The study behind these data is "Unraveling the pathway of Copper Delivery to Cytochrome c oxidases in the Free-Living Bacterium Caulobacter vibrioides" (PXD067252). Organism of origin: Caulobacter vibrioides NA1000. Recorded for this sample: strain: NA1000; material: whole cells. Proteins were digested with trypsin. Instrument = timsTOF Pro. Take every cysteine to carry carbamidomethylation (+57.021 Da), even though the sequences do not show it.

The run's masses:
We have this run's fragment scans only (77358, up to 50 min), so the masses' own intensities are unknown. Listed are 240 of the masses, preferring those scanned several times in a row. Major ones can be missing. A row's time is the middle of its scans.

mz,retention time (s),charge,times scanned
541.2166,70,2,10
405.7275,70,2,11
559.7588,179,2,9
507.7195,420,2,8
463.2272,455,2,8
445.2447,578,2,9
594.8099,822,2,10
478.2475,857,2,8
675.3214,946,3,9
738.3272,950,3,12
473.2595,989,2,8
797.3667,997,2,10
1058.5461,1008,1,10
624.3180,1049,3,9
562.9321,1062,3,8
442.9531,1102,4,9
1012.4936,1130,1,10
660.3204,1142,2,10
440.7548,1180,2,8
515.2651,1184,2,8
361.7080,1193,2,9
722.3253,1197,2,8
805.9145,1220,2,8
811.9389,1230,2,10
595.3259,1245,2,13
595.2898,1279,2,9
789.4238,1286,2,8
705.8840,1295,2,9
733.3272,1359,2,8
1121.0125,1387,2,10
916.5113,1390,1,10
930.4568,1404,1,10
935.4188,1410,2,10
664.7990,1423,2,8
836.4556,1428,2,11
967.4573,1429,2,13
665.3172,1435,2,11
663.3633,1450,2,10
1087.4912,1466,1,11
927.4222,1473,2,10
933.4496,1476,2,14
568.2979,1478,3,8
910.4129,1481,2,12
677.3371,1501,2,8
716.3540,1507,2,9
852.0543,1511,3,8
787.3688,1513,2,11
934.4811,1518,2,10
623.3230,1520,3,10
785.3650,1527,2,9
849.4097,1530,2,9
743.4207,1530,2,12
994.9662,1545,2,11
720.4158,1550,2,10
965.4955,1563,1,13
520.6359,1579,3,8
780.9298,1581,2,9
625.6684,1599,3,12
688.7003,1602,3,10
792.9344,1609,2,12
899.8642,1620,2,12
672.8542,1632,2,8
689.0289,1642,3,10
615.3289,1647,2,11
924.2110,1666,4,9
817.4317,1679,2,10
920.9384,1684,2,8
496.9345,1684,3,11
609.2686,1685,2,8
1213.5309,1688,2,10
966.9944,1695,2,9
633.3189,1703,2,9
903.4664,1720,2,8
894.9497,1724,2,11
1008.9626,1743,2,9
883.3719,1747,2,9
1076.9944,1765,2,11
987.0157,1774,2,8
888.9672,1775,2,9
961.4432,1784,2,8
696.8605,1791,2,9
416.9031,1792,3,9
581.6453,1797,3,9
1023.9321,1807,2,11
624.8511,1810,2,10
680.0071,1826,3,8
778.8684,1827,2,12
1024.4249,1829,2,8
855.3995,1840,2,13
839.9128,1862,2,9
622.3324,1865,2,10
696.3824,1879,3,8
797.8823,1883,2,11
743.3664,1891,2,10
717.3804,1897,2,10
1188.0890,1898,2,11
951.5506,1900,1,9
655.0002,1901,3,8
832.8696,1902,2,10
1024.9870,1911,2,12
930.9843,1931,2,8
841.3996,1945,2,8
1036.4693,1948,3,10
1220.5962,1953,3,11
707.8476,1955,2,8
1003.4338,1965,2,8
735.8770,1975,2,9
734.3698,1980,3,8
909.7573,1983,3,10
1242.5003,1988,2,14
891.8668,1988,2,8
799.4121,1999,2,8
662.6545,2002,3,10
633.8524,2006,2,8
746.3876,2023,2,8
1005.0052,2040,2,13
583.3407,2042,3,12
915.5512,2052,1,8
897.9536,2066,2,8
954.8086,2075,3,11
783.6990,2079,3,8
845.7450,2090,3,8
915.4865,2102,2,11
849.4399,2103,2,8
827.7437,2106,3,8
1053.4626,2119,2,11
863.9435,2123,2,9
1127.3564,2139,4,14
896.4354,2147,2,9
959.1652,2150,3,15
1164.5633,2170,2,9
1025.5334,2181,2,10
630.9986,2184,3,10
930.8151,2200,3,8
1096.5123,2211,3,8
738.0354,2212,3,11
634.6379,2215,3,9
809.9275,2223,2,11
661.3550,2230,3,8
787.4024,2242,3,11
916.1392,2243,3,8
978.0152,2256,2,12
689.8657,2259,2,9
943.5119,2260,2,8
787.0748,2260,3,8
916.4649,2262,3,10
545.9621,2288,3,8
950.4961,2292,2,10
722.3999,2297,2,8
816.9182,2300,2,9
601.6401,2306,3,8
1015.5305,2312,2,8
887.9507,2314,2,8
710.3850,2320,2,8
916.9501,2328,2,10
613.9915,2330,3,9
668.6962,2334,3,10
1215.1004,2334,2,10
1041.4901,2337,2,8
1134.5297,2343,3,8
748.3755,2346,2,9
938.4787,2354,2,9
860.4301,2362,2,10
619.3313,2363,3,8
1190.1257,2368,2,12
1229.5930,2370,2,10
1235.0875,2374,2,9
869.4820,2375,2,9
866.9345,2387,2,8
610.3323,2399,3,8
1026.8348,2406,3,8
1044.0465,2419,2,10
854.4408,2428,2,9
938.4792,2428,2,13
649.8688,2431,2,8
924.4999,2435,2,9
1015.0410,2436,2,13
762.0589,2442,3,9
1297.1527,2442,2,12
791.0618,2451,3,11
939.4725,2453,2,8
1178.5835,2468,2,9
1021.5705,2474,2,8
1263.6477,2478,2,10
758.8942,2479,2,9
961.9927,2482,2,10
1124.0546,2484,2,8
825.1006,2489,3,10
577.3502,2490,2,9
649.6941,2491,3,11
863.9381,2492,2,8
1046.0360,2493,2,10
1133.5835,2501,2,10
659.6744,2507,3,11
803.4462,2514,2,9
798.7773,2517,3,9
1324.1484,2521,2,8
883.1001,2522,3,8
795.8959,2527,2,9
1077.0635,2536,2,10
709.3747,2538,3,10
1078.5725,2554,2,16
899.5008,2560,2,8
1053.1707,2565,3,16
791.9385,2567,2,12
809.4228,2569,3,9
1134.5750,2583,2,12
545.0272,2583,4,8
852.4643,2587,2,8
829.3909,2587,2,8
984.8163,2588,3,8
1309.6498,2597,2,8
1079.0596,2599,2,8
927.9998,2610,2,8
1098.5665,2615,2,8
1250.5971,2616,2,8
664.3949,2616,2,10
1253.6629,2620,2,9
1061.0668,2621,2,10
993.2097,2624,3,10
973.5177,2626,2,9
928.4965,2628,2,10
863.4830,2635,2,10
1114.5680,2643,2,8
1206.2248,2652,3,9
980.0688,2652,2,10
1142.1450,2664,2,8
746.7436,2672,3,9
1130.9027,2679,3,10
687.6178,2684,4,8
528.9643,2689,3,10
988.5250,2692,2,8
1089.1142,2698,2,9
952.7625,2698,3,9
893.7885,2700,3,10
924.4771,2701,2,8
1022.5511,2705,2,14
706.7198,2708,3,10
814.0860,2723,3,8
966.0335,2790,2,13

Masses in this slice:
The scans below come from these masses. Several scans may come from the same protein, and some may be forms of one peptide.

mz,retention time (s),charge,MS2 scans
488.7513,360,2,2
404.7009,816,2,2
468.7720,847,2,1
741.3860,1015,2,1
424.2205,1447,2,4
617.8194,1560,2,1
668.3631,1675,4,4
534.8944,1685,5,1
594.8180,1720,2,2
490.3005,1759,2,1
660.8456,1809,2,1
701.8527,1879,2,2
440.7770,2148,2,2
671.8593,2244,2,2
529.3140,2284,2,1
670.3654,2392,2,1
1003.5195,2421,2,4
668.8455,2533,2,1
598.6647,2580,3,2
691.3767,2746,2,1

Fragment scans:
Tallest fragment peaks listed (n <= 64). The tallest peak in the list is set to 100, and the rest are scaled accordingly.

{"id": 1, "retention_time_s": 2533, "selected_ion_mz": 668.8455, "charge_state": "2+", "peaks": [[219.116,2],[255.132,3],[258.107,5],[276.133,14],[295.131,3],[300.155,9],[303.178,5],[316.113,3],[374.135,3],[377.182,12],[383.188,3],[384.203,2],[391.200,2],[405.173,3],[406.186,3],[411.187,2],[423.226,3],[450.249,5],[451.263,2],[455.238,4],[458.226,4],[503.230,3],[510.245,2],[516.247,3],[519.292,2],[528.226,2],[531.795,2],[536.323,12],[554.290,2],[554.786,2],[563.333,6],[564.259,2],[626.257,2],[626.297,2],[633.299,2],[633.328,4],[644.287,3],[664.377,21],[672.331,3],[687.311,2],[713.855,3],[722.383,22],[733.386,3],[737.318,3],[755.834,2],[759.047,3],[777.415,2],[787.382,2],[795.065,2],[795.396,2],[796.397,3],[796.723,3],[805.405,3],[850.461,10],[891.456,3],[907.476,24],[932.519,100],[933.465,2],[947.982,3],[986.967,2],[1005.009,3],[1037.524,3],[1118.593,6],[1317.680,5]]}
Shortlist:
* AFGEPLGEFLTR (confidence 0.99)
From: AmpG protein (CCNA_00136, A0A0H3C4J9)
Identified fragments: b2 at 219.116, b3 at 276.133, a4 at 377.182, b4 at 405.173, y4-NH3 at 519.292, y4 at 536.323, y11 2+ at 633.328, b7 at 672.331, y6 at 722.383, y8 at 932.519, y10 at 1118.593
Probable second peptide in the scan: LDAEGWTLFGAR (2+), giving b3 at 300.155, y3 at 303.178, y4 at 450.249, y5 at 563.333, y6 at 664.377, y7 at 850.461, y8 at 907.476

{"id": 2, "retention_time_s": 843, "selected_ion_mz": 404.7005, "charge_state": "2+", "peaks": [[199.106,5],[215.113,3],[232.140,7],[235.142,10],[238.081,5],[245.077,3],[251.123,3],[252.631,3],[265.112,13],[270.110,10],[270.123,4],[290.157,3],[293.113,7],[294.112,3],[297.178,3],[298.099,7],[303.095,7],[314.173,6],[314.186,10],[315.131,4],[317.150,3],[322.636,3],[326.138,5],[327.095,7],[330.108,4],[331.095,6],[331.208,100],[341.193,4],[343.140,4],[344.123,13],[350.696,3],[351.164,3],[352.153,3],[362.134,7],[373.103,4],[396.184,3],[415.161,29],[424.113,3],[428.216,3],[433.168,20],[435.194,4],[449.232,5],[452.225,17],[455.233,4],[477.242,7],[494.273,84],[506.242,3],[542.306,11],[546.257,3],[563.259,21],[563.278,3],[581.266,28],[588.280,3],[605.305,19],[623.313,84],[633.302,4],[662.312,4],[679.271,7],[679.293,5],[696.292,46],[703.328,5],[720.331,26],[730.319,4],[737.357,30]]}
Shortlist:
* ANEYVGR (confidence 0.99)
From: Type I secretion outer membrane protein RsaFa (rsaFa, A0A0H3C731)
Identified fragments: y2-NH3 at 215.113, y2 at 232.140, EY internal at 293.113, b3 at 315.131, y3 at 331.208, p-NH3 2+ at 396.184, y4-NH3 at 477.242, y4 at 494.273, y5-H2O at 605.305, y5 at 623.313, y6-NH3 at 720.331, y6 at 737.357

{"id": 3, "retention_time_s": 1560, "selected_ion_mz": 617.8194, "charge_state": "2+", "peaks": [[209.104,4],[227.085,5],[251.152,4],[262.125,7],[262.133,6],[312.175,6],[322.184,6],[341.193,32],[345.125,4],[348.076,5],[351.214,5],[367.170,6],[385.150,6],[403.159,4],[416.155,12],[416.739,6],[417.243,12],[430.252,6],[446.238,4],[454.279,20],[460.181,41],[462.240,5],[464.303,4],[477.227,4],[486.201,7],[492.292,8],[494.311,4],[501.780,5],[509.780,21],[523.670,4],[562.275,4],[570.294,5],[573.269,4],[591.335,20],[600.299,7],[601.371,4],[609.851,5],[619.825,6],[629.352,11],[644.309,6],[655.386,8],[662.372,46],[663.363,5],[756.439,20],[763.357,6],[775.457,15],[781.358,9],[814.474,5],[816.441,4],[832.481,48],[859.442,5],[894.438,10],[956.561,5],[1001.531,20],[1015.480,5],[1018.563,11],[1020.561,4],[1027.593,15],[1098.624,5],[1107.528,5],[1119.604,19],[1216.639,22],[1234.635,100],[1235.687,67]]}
Shortlist:
* DTWGIAHIHGK (confidence 0.99)
From: Chitooligosaccharide deacetylase (CCNA_01180, A0A0H3C7H9)
Identified fragments: AH internal at 209.104, HI internal at 251.152, y3 at 341.193, b3-H2O at 385.150, b3 at 403.159, y8 2+ at 416.739, y4 at 454.279, b4 at 460.181, y9 2+ at 509.780, b5 at 573.269, y5 at 591.335, b6 at 644.309, y6 at 662.372, b7-H2O at 763.357, y7 at 775.457, b7 at 781.358, y8 at 832.481, b8 at 894.438, y9-NH3 at 1001.531, y9 at 1018.563, y10 at 1119.604, p at 1234.635

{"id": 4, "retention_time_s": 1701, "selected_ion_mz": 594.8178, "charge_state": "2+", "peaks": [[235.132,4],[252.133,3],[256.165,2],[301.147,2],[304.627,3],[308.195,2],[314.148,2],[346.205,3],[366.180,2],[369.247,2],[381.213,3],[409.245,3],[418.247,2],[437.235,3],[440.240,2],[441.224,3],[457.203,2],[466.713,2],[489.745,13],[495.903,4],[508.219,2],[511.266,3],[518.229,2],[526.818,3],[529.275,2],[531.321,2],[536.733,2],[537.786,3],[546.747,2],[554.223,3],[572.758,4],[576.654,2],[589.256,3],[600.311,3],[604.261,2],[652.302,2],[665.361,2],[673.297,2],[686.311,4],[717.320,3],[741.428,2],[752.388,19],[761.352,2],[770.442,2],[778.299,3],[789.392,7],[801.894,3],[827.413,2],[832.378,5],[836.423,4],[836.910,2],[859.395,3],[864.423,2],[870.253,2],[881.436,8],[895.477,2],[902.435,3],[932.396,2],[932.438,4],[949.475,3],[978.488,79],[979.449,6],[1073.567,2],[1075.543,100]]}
Shortlist:
* LPPESFTAAGAK (confidence 0.99)
From: AmpG protein (CCNA_00136, A0A0H3C4J9)
Identified fragments: b3 at 308.195, y4 at 346.205, a4 at 409.245, b4 at 437.235, y9 2+ at 441.224, y10 2+ at 489.745, y11-H2O 2+ at 529.275, y7 at 665.361, y8 at 752.388, y9-NH3 at 864.423, y9 at 881.436, y10 at 978.488, y11 at 1075.543

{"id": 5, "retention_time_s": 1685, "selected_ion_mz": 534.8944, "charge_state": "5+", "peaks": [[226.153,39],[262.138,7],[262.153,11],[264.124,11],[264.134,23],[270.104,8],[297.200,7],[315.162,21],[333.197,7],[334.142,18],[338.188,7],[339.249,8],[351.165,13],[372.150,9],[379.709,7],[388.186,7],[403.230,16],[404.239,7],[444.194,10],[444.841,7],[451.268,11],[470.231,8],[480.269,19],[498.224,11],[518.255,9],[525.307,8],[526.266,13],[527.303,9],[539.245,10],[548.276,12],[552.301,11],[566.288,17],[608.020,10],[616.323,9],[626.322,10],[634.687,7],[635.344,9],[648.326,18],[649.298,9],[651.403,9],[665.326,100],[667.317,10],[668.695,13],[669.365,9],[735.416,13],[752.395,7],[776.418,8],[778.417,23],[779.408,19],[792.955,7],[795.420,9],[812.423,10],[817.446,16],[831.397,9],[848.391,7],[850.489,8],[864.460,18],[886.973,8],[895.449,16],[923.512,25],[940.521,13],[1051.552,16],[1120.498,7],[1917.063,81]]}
Shortlist:
* KPAPGDTSPIRPPSSELPARPVSADK (confidence 0.90)
From: Type I secretion outer membrane protein RsaFa (rsaFa, A0A0H3C731)
Identified fragments: b2 at 226.153, y2 at 262.138, PGD internal at 270.104, y3-H2O at 315.162, b5 at 451.268, y10 2+ at 527.303, PAPGDT internal at 539.245, b6-H2O at 548.276, b11-NH3 2+ at 552.301, b6 at 566.288, y6 at 616.323, y12-H2O 2+ at 626.322, y12 2+ at 635.344, y19 3+ at 668.695, y9 at 940.521, y18 at 1917.063

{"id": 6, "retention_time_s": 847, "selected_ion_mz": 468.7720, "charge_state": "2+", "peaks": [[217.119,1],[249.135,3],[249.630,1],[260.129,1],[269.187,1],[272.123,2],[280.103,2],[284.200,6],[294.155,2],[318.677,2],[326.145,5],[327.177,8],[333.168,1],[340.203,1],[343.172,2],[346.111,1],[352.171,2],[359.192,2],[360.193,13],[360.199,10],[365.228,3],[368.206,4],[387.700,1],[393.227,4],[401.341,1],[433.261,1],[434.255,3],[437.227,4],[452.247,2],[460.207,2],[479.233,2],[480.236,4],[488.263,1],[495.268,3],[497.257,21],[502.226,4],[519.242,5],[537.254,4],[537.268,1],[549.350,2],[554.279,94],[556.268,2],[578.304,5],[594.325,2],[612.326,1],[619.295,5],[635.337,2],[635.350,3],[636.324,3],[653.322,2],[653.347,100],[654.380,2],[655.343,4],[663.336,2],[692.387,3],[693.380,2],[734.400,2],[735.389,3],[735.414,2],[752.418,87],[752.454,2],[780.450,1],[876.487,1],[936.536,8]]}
Shortlist:
* AIVVGHGQR (confidence 0.99)
From: MoxR-like ATPase (CCNA_00601, A0A0H3C7C5)
Identified fragments: y4 2+ at 249.135, b3 at 284.200, VGH internal at 294.155, y6 2+ at 327.177, y3-NH3 at 343.172, y3 at 360.199, VVGH internal at 393.227, y8 2+ at 433.261, y4-NH3 at 480.236, y4 at 497.257, y5-NH3 at 537.254, y5 at 554.279, y6-NH3 at 636.324, y6 at 653.347, y7-NH3 at 735.389, y7 at 752.418, p at 936.536

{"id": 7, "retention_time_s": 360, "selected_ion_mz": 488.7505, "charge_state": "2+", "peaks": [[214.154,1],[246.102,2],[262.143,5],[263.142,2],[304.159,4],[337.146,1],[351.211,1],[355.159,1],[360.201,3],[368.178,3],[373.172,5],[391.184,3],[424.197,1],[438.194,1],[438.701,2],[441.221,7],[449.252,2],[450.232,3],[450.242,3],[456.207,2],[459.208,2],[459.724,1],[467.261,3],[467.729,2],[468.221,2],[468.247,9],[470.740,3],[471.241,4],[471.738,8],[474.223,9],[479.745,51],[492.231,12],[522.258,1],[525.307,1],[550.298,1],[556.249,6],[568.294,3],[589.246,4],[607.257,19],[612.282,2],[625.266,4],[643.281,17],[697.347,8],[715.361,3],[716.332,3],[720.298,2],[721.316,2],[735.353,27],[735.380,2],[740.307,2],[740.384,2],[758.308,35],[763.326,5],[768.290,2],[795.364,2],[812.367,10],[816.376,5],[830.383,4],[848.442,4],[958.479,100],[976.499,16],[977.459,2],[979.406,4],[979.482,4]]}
Shortlist:
* QLKDTEDK (confidence 0.99)
From: Type I secretion outer membrane protein RsaFa (rsaFa, A0A0H3C731)
Identified fragments: a2 at 214.154, y2 at 262.143, y6 2+ at 368.178, y3-H2O at 373.172, y3 at 391.184, b4-H2O at 467.261, b4-NH3 at 468.247, y4-H2O at 474.223, p-H2O 2+ at 479.745, y4 at 492.231, y5-H2O at 589.246, y5 at 607.257, b6-H2O at 697.347, b6 at 715.361, y6 at 735.353, b7-H2O at 812.367, b7 at 830.383, y7 at 848.442, p at 976.499

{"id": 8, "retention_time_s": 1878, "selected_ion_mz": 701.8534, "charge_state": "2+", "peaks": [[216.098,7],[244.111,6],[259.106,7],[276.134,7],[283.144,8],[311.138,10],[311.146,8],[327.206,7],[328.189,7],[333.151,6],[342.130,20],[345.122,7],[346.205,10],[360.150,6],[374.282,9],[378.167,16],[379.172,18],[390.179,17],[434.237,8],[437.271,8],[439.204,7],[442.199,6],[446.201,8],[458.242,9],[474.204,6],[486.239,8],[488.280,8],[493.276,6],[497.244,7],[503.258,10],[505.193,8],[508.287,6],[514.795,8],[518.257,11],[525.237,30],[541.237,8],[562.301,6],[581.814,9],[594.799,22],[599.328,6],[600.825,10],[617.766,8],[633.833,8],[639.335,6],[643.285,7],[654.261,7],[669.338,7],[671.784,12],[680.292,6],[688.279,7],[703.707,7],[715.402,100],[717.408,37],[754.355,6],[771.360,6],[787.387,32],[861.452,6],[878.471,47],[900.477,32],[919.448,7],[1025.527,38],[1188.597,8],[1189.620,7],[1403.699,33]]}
Shortlist:
* DVYFYPEDVKK (confidence 0.90)
From: Chitooligosaccharide deacetylase (CCNA_01180, A0A0H3C7H9)
Identified fragments: PED internal at 342.130, b3-H2O at 360.150, y3 at 374.282, b3 at 378.167, YFY internal at 474.204, a4 at 497.244, YPED internal at 505.193, b4 at 525.237, y9 2+ at 594.799, y6 at 715.402, y7-NH3 at 861.452, y7 at 878.471, y8 at 1025.527, y9 at 1188.597

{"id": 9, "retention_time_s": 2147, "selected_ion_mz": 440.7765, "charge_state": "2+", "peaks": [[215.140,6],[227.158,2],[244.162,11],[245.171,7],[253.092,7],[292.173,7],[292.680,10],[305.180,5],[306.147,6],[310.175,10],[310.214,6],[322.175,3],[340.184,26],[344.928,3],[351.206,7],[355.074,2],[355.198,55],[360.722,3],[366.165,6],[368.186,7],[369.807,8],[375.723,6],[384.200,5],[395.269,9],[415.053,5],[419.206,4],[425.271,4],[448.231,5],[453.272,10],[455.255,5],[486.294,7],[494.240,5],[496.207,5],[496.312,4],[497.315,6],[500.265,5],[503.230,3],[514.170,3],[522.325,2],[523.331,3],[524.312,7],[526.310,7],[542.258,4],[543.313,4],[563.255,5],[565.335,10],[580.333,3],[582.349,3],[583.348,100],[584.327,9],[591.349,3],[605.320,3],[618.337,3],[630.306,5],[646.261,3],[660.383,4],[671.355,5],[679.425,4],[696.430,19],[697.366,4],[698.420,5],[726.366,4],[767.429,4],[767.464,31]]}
Shortlist:
* IALPLEPK (confidence 0.98)
From: Type I secretion outer membrane protein RsaFa (rsaFa, A0A0H3C731)
Identified fragments: y2 at 244.162, y5 2+ at 292.173, y3-H2O at 355.198, y7-NH3 2+ at 375.723, b4 at 395.269, LPLE internal at 453.272, y4 at 486.294, y5-H2O at 565.335, y5 at 583.348, y6 at 696.430, y7 at 767.464

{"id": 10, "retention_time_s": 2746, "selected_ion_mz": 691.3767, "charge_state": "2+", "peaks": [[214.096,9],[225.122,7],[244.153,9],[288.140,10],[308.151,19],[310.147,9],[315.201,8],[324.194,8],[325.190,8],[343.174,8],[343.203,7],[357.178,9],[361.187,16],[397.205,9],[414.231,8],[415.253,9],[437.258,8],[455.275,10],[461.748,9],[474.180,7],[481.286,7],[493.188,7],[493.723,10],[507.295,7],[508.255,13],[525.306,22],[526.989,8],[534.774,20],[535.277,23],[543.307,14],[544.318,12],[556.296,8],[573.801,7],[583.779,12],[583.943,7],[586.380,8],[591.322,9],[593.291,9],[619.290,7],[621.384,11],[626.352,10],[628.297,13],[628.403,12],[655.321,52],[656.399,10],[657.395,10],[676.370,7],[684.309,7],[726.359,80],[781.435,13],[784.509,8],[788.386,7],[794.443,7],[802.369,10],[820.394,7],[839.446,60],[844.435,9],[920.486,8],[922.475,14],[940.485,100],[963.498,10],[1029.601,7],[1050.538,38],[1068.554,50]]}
Shortlist:
* SLLQTLAFFGER (confidence 0.99)
From: AmpG protein (CCNA_00136, A0A0H3C4J9)
Identified fragments: y3-H2O at 343.174, y3 at 361.187, y8-H2O 2+ at 461.748, y4 at 508.255, b5-H2O at 525.306, y9 2+ at 534.774, y9 2+ iso1 at 535.277, b5 at 543.307, y10 2+ at 591.322, a6 at 628.403, y5 at 655.321, b6 at 656.399, y6 at 726.359, y7 at 839.446, y8-H2O at 922.475, y8 at 940.485, y9-H2O at 1050.538, y9 at 1068.554

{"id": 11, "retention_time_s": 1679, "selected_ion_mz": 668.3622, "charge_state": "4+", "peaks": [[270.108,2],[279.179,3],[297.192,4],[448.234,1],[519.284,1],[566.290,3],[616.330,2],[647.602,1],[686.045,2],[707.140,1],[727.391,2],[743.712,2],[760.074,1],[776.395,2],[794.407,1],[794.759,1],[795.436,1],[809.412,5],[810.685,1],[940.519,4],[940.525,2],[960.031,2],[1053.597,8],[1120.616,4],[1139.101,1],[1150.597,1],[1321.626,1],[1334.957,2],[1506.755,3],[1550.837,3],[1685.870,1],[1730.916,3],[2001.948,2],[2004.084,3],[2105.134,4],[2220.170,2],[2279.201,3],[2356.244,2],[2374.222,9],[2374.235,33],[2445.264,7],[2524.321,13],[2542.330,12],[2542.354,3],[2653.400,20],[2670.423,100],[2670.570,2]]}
The same neutral mass as scan 5, in a different charge state and at about the same time. Recurring here: scan 5's b6, y6 and y9.
Shortlist:
* KPAPGDTSPIRPPSSELPARPVSADK (confidence 0.99)
From: Type I secretion outer membrane protein RsaFa (rsaFa, A0A0H3C731)
Identified fragments: PGD internal at 270.108, b3-H2O at 279.179, b3 at 297.192, y5 at 519.284, b6 at 566.290, y6 at 616.330, y14 2+ at 727.391, b16 2+ at 809.412, y9 at 940.519, y10 at 1053.597, b11 at 1120.616, y22 2+ at 1139.101, y15 at 1550.837, b17 at 1730.916, y19 at 2004.084, y20 at 2105.134, y21 at 2220.170, y23-H2O at 2356.244, y23 at 2374.235, y24 at 2445.264, b25 at 2524.321, y25 at 2542.330, p at 2670.423

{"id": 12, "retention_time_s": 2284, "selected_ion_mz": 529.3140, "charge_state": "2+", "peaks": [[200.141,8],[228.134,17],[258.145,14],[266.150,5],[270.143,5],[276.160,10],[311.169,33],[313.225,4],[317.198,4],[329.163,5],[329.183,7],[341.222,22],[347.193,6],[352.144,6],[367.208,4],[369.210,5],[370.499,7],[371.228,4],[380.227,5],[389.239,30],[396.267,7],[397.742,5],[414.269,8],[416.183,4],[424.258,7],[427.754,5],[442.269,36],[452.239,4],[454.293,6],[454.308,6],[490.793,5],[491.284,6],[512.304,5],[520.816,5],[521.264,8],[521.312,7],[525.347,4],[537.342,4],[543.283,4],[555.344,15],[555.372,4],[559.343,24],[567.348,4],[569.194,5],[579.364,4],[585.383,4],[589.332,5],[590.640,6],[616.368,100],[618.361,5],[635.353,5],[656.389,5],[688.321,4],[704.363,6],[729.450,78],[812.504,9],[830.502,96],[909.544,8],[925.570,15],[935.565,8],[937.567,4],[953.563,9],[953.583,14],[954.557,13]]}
Shortlist:
* NLTLGGLIEK (confidence 0.99)
From: Chitooligosaccharide deacetylase (CCNA_01180, A0A0H3C7H9)
Identified fragments: a2 at 200.141, b2 at 228.134, y2-H2O at 258.145, y2 at 276.160, b3-H2O at 311.169, b3 at 329.183, LGGL internal at 341.222, y3-H2O at 371.228, y3 at 389.239, a4 at 414.269, b4-H2O at 424.258, b4 at 442.269, y5 at 559.343, y6 at 616.368, y7 at 729.450, y8 at 830.502, y9-H2O at 925.570

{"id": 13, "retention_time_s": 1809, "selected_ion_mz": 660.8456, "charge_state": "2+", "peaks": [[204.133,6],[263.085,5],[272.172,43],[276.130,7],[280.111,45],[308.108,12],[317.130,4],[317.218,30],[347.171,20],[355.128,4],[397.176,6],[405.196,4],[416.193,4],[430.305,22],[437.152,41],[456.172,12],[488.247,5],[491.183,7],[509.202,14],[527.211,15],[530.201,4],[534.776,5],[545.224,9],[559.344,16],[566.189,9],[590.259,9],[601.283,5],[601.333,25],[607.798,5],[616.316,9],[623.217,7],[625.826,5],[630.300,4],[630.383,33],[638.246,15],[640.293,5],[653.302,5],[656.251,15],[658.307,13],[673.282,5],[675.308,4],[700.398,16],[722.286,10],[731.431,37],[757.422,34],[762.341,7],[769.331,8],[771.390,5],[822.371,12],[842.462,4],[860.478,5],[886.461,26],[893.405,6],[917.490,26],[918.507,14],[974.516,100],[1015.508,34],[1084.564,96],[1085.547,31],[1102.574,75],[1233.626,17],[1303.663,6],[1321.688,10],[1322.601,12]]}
Shortlist:
* AFQGGETAEIIGK (confidence 0.99)
From: Ribosomal RNA large subunit methyltransferase E (rlmE, Q9A7V4)
Identified fragments: y2 at 204.133, y3 at 317.218, b3 at 347.171, y4 at 430.305, y5 at 559.344, b6 at 590.259, y12-H2O 2+ at 616.316, y6 at 630.383, y7 at 731.431, b8 at 762.341, y8-H2O at 842.462, y8 at 860.478, y9 at 917.490, y10 at 974.516, y11-H2O at 1084.564, y11-NH3 at 1085.547, y11 at 1102.574
Probable second peptide in the scan: CFEEGVITDPR (2+), giving y2 at 272.172, b2 at 308.108, b3 at 437.152, y4 at 488.247, b4 at 566.189, y5 at 601.333, b5 at 623.217, y6 at 700.398, b6 at 722.286, y7 at 757.422, y8 at 886.461, y9 at 1015.508

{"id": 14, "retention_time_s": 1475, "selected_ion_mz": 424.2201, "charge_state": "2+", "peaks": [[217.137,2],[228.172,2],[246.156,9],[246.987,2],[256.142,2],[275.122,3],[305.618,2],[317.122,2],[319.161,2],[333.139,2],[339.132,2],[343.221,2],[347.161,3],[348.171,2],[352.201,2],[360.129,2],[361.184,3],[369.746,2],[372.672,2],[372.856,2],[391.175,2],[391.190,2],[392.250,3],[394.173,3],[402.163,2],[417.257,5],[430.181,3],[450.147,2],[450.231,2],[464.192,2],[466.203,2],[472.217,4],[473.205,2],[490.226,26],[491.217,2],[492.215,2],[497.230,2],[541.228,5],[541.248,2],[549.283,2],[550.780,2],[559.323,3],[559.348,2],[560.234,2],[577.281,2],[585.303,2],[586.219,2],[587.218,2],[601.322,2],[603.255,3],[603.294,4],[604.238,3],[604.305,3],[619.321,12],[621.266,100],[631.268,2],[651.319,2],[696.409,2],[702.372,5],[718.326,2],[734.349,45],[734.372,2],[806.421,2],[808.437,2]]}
Shortlist:
* LLMEDAR (confidence 0.99)
From: Type I secretion outer membrane protein RsaFa (rsaFa, A0A0H3C731)
Identified fragments: y2 at 246.156, y3 at 361.184, y4-H2O at 472.217, y4 at 490.226, y5-H2O at 603.255, y5-NH3 at 604.238, y5 at 621.266, y6 at 734.349

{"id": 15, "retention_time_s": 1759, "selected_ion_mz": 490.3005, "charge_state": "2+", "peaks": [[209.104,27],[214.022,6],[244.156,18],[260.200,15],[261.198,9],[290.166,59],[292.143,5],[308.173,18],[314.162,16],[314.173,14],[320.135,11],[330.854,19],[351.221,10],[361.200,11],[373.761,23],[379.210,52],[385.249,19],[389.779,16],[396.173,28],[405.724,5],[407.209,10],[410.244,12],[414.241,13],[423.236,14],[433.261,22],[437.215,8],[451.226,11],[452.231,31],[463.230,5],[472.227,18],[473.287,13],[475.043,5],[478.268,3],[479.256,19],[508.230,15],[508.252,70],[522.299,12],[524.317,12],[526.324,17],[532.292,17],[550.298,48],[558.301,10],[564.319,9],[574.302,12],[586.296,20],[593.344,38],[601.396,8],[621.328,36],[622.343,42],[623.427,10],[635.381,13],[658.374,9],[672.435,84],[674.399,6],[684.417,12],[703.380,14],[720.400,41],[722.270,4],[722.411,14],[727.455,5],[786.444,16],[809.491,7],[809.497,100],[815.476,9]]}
Shortlist:
* GLHAELVLK (confidence 0.99)
From: Chitooligosaccharide deacetylase (CCNA_01180, A0A0H3C7H9)
Identified fragments: y2 at 260.200, b3-H2O at 290.166, b3 at 308.173, AEL internal at 314.173, b4-H2O at 361.200, b4 at 379.210, b5 at 508.252, a6 at 593.344, y5 at 601.396, b6 at 621.328, y6 at 672.435, b7 at 720.400, y7 at 809.491, b8-H2O at 815.476

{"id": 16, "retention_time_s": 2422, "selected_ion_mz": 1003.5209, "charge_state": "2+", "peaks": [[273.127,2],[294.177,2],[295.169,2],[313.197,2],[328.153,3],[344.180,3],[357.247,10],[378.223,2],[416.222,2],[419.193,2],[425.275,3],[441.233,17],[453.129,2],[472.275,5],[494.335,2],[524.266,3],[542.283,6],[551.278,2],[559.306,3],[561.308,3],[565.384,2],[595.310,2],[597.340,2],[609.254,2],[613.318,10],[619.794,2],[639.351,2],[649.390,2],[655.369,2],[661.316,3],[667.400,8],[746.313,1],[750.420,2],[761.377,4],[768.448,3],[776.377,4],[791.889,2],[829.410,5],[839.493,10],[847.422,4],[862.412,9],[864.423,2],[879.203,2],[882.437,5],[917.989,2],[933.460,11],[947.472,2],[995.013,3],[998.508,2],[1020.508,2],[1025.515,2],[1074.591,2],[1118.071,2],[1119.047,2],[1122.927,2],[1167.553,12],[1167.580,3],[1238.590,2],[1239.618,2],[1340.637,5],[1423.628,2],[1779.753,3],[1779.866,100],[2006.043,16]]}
Shortlist:
* LIPTLETAYAATSDSDPIK (confidence 0.99)
From: Chitooligosaccharide deacetylase (CCNA_01180, A0A0H3C7H9)
Identified fragments: TLE internal at 344.180, y3 at 357.247, b4 at 425.275, PTLE internal at 441.233, y4 at 472.275, y5-NH3 at 542.283, y5 at 559.306, PTLETA internal at 613.318, y12 2+ at 619.794, b6-H2O at 649.390, y13-H2O 2+ at 661.316, b6 at 667.400, y7 at 761.377, b7 at 768.448, b8 at 839.493, y8 at 862.412, y9 at 933.460, p-NH3 2+ at 995.013, y11 at 1167.553, y12 at 1238.590, y17 at 1779.866

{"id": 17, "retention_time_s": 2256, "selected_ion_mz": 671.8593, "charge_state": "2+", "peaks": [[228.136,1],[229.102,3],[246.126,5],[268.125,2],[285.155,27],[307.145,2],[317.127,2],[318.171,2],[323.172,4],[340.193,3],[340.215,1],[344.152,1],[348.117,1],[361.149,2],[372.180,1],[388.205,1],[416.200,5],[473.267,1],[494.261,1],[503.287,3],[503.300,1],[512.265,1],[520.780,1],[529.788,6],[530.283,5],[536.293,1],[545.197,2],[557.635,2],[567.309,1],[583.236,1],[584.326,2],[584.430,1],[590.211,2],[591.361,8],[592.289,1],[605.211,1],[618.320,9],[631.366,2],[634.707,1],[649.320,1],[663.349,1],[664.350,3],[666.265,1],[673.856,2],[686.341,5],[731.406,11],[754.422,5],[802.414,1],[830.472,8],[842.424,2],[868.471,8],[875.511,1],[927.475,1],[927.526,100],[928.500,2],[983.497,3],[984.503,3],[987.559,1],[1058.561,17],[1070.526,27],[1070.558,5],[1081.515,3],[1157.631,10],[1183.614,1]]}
Shortlist:
* GQVMPVIDLSQR (confidence 0.99)
From: Chemotaxis protein cheW (CCNA_03120, A0A0H3CCB8)
Identified fragments: QV internal at 228.136, MP internal at 229.102, b3-NH3 at 268.125, b3 at 285.155, b4 at 416.200, y4 at 503.300, y9-H2O 2+ at 520.780, y9 2+ at 529.788, y5 at 618.320, p-NH3 2+ at 663.349, y6 at 731.406, y7 at 830.472, y8 at 927.526, y9 at 1058.561, y10 at 1157.631
Probable second peptide in the scan: CLSDNYGFLVR (2+), giving y5 at 591.361, y6 at 754.422, y7 at 868.471, y8 at 983.497, y9 at 1070.526, y10 at 1183.614

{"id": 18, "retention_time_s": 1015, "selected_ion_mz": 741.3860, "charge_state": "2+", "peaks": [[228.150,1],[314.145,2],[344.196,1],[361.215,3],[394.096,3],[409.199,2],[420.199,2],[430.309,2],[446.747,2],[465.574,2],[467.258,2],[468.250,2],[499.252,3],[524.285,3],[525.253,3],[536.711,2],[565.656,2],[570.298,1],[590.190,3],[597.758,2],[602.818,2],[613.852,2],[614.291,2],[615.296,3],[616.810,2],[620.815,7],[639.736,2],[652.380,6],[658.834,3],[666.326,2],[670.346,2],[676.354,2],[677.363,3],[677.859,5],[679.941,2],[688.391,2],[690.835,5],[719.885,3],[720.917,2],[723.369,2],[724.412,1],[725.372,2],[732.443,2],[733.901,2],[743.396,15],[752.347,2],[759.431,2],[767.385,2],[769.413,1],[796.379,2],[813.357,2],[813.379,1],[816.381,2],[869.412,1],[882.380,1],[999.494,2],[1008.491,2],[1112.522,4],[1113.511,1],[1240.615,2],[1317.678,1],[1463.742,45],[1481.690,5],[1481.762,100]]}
Compared with scan 7, the neutral mass is about 505.27 Da heavier. Moved by the same mass, divided by the ion's charge: scan 7's y5 to 1112.522 (y9 here), y6 to 1240.615 (y10 here), y6 2+ to 620.815 (y10 2+ here).
Shortlist:
* QLKDTEDKYSVR (confidence 0.90)
From: Type I secretion outer membrane protein RsaFa (rsaFa, A0A0H3C731)
Identified fragments: y3-NH3 at 344.196, y3 at 361.215, b4-H2O at 467.258, b4-NH3 at 468.250, y8 2+ at 499.252, y4 at 524.285, y10 2+ at 620.815, y5 at 652.380, y11 2+ at 677.363, y11 2+ iso1 at 677.859, b7-NH3 at 813.357, y9 at 1112.522, y10 at 1240.615, p at 1481.762

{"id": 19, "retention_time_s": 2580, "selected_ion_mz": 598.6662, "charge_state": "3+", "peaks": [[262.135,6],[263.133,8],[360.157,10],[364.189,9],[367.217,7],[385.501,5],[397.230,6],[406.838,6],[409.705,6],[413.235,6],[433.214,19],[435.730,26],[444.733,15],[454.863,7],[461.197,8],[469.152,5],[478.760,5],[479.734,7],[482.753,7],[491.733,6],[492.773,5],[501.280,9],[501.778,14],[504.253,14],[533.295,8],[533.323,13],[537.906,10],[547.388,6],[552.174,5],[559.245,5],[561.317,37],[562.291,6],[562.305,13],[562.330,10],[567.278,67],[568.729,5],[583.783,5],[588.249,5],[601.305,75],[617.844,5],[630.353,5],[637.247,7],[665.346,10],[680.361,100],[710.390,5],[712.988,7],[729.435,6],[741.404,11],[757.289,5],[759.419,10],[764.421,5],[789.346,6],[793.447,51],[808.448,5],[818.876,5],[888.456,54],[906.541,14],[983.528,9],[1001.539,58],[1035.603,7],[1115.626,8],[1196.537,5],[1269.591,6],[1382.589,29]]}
Shortlist:
* YRGALPTELIIGTFDK (confidence 0.90)
From: Type I secretion outer membrane protein RsaFa (rsaFa, A0A0H3C731)
Identified fragments: y2 at 262.135, y7 2+ at 397.230, b8-H2O 2+ at 435.730, b8 2+ at 444.733, b9 2+ at 501.280, a5 at 533.323, b5 at 561.317, y5 at 567.278, y6 at 680.361, b7-H2O at 741.404, b7 at 759.419, y7 at 793.447, b8 at 888.456, y8 at 906.541, b9-H2O at 983.528, b9 at 1001.539

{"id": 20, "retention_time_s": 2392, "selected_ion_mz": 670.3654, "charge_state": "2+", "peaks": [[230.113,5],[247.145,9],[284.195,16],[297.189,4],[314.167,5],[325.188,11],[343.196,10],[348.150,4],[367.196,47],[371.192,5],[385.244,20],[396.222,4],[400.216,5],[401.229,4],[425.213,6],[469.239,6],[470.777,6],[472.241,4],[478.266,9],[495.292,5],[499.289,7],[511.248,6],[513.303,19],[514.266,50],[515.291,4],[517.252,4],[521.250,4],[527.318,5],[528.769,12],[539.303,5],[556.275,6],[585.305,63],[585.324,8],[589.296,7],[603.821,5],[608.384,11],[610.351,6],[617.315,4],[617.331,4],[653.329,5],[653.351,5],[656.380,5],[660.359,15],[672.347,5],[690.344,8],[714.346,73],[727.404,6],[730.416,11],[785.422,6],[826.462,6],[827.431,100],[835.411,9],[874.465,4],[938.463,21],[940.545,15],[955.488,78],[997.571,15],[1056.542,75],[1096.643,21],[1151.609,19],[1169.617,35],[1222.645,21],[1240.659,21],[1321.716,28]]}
Shortlist:
* VALTQLEAFYGK (confidence 0.99)
From: Chitooligosaccharide deacetylase (CCNA_01180, A0A0H3C7H9)
Identified fragments: TQ internal at 230.113, b3 at 284.195, LTQ-H2O internal at 325.188, LTQ internal at 343.196, y3 at 367.196, QLE internal at 371.192, b4 at 385.244, y8-H2O 2+ at 469.239, TQLE internal at 472.241, b5-H2O at 495.292, b5 at 513.303, y4 at 514.266, y9 2+ at 528.769, y5 at 585.305, b6-H2O at 608.384, y6 at 714.346, b8 at 826.462, y7 at 827.431, y8-NH3 at 938.463, y8 at 955.488, y9 at 1056.542, y10-H2O at 1151.609, y10 at 1169.617, y11-H2O at 1222.645, y11 at 1240.659

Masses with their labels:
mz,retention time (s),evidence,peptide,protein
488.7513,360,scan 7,QLKDTEDK,rsaFa
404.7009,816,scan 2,ANEYVGR,rsaFa
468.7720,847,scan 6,AIVVGHGQR,MoxR-like ATPase (A0A0H3C7C5)
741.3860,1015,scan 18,QLKDTEDKYSVR,rsaFa
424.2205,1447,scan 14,LLMEDAR,rsaFa
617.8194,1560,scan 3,DTWGIAHIHGK,Chitooligosaccharide deacetylase (A0A0H3C7H9)
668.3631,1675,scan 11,KPAPGDTSPIRPPSSELPARPVSADK,rsaFa
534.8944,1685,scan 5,KPAPGDTSPIRPPSSELPARPVSADK,rsaFa
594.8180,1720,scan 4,LPPESFTAAGAK,AmpG protein (A0A0H3C4J9)
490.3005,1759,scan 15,GLHAELVLK,Chitooligosaccharide deacetylase (A0A0H3C7H9)
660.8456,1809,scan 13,AFQGGETAEIIGK,rlmE
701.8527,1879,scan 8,DVYFYPEDVKK,Chitooligosaccharide deacetylase (A0A0H3C7H9)
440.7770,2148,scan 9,IALPLEPK,rsaFa
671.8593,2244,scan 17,GQVMPVIDLSQR,Chemotaxis protein cheW (A0A0H3CCB8)
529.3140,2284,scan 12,NLTLGGLIEK,Chitooligosaccharide deacetylase (A0A0H3C7H9)
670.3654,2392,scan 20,VALTQLEAFYGK,Chitooligosaccharide deacetylase (A0A0H3C7H9)
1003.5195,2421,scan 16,LIPTLETAYAATSDSDPIK,Chitooligosaccharide deacetylase (A0A0H3C7H9)
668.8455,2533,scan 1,AFGEPLGEFLTR,AmpG protein (A0A0H3C4J9)
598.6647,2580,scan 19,YRGALPTELIIGTFDK,rsaFa
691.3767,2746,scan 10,SLLQTLAFFGER,AmpG protein (A0A0H3C4J9)

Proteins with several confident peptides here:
- Scans 1, 4 and 10: 3 peptides of AmpG protein (CCNA_00136, A0A0H3C4J9). These scans cover residues 12-23, 315-326 and 504-515 of its 559 residues.
- Scans 2, 5, 7, 9, 11, 14, 18 and 19: 7 peptides of Type I secretion outer membrane protein RsaFa (rsaFa, A0A0H3C731). These scans cover residues 171-182, 337-343, 414-420 and 453-502 of its 527 residues.
- Scans 3, 8, 12, 15, 16 and 20: 6 peptides of Chitooligosaccharide deacetylase (CCNA_01180, A0A0H3C7H9). These scans cover residues 41-51, 167-178, 469-477, 481-490, 502-520 and 705-715 of its 725 residues.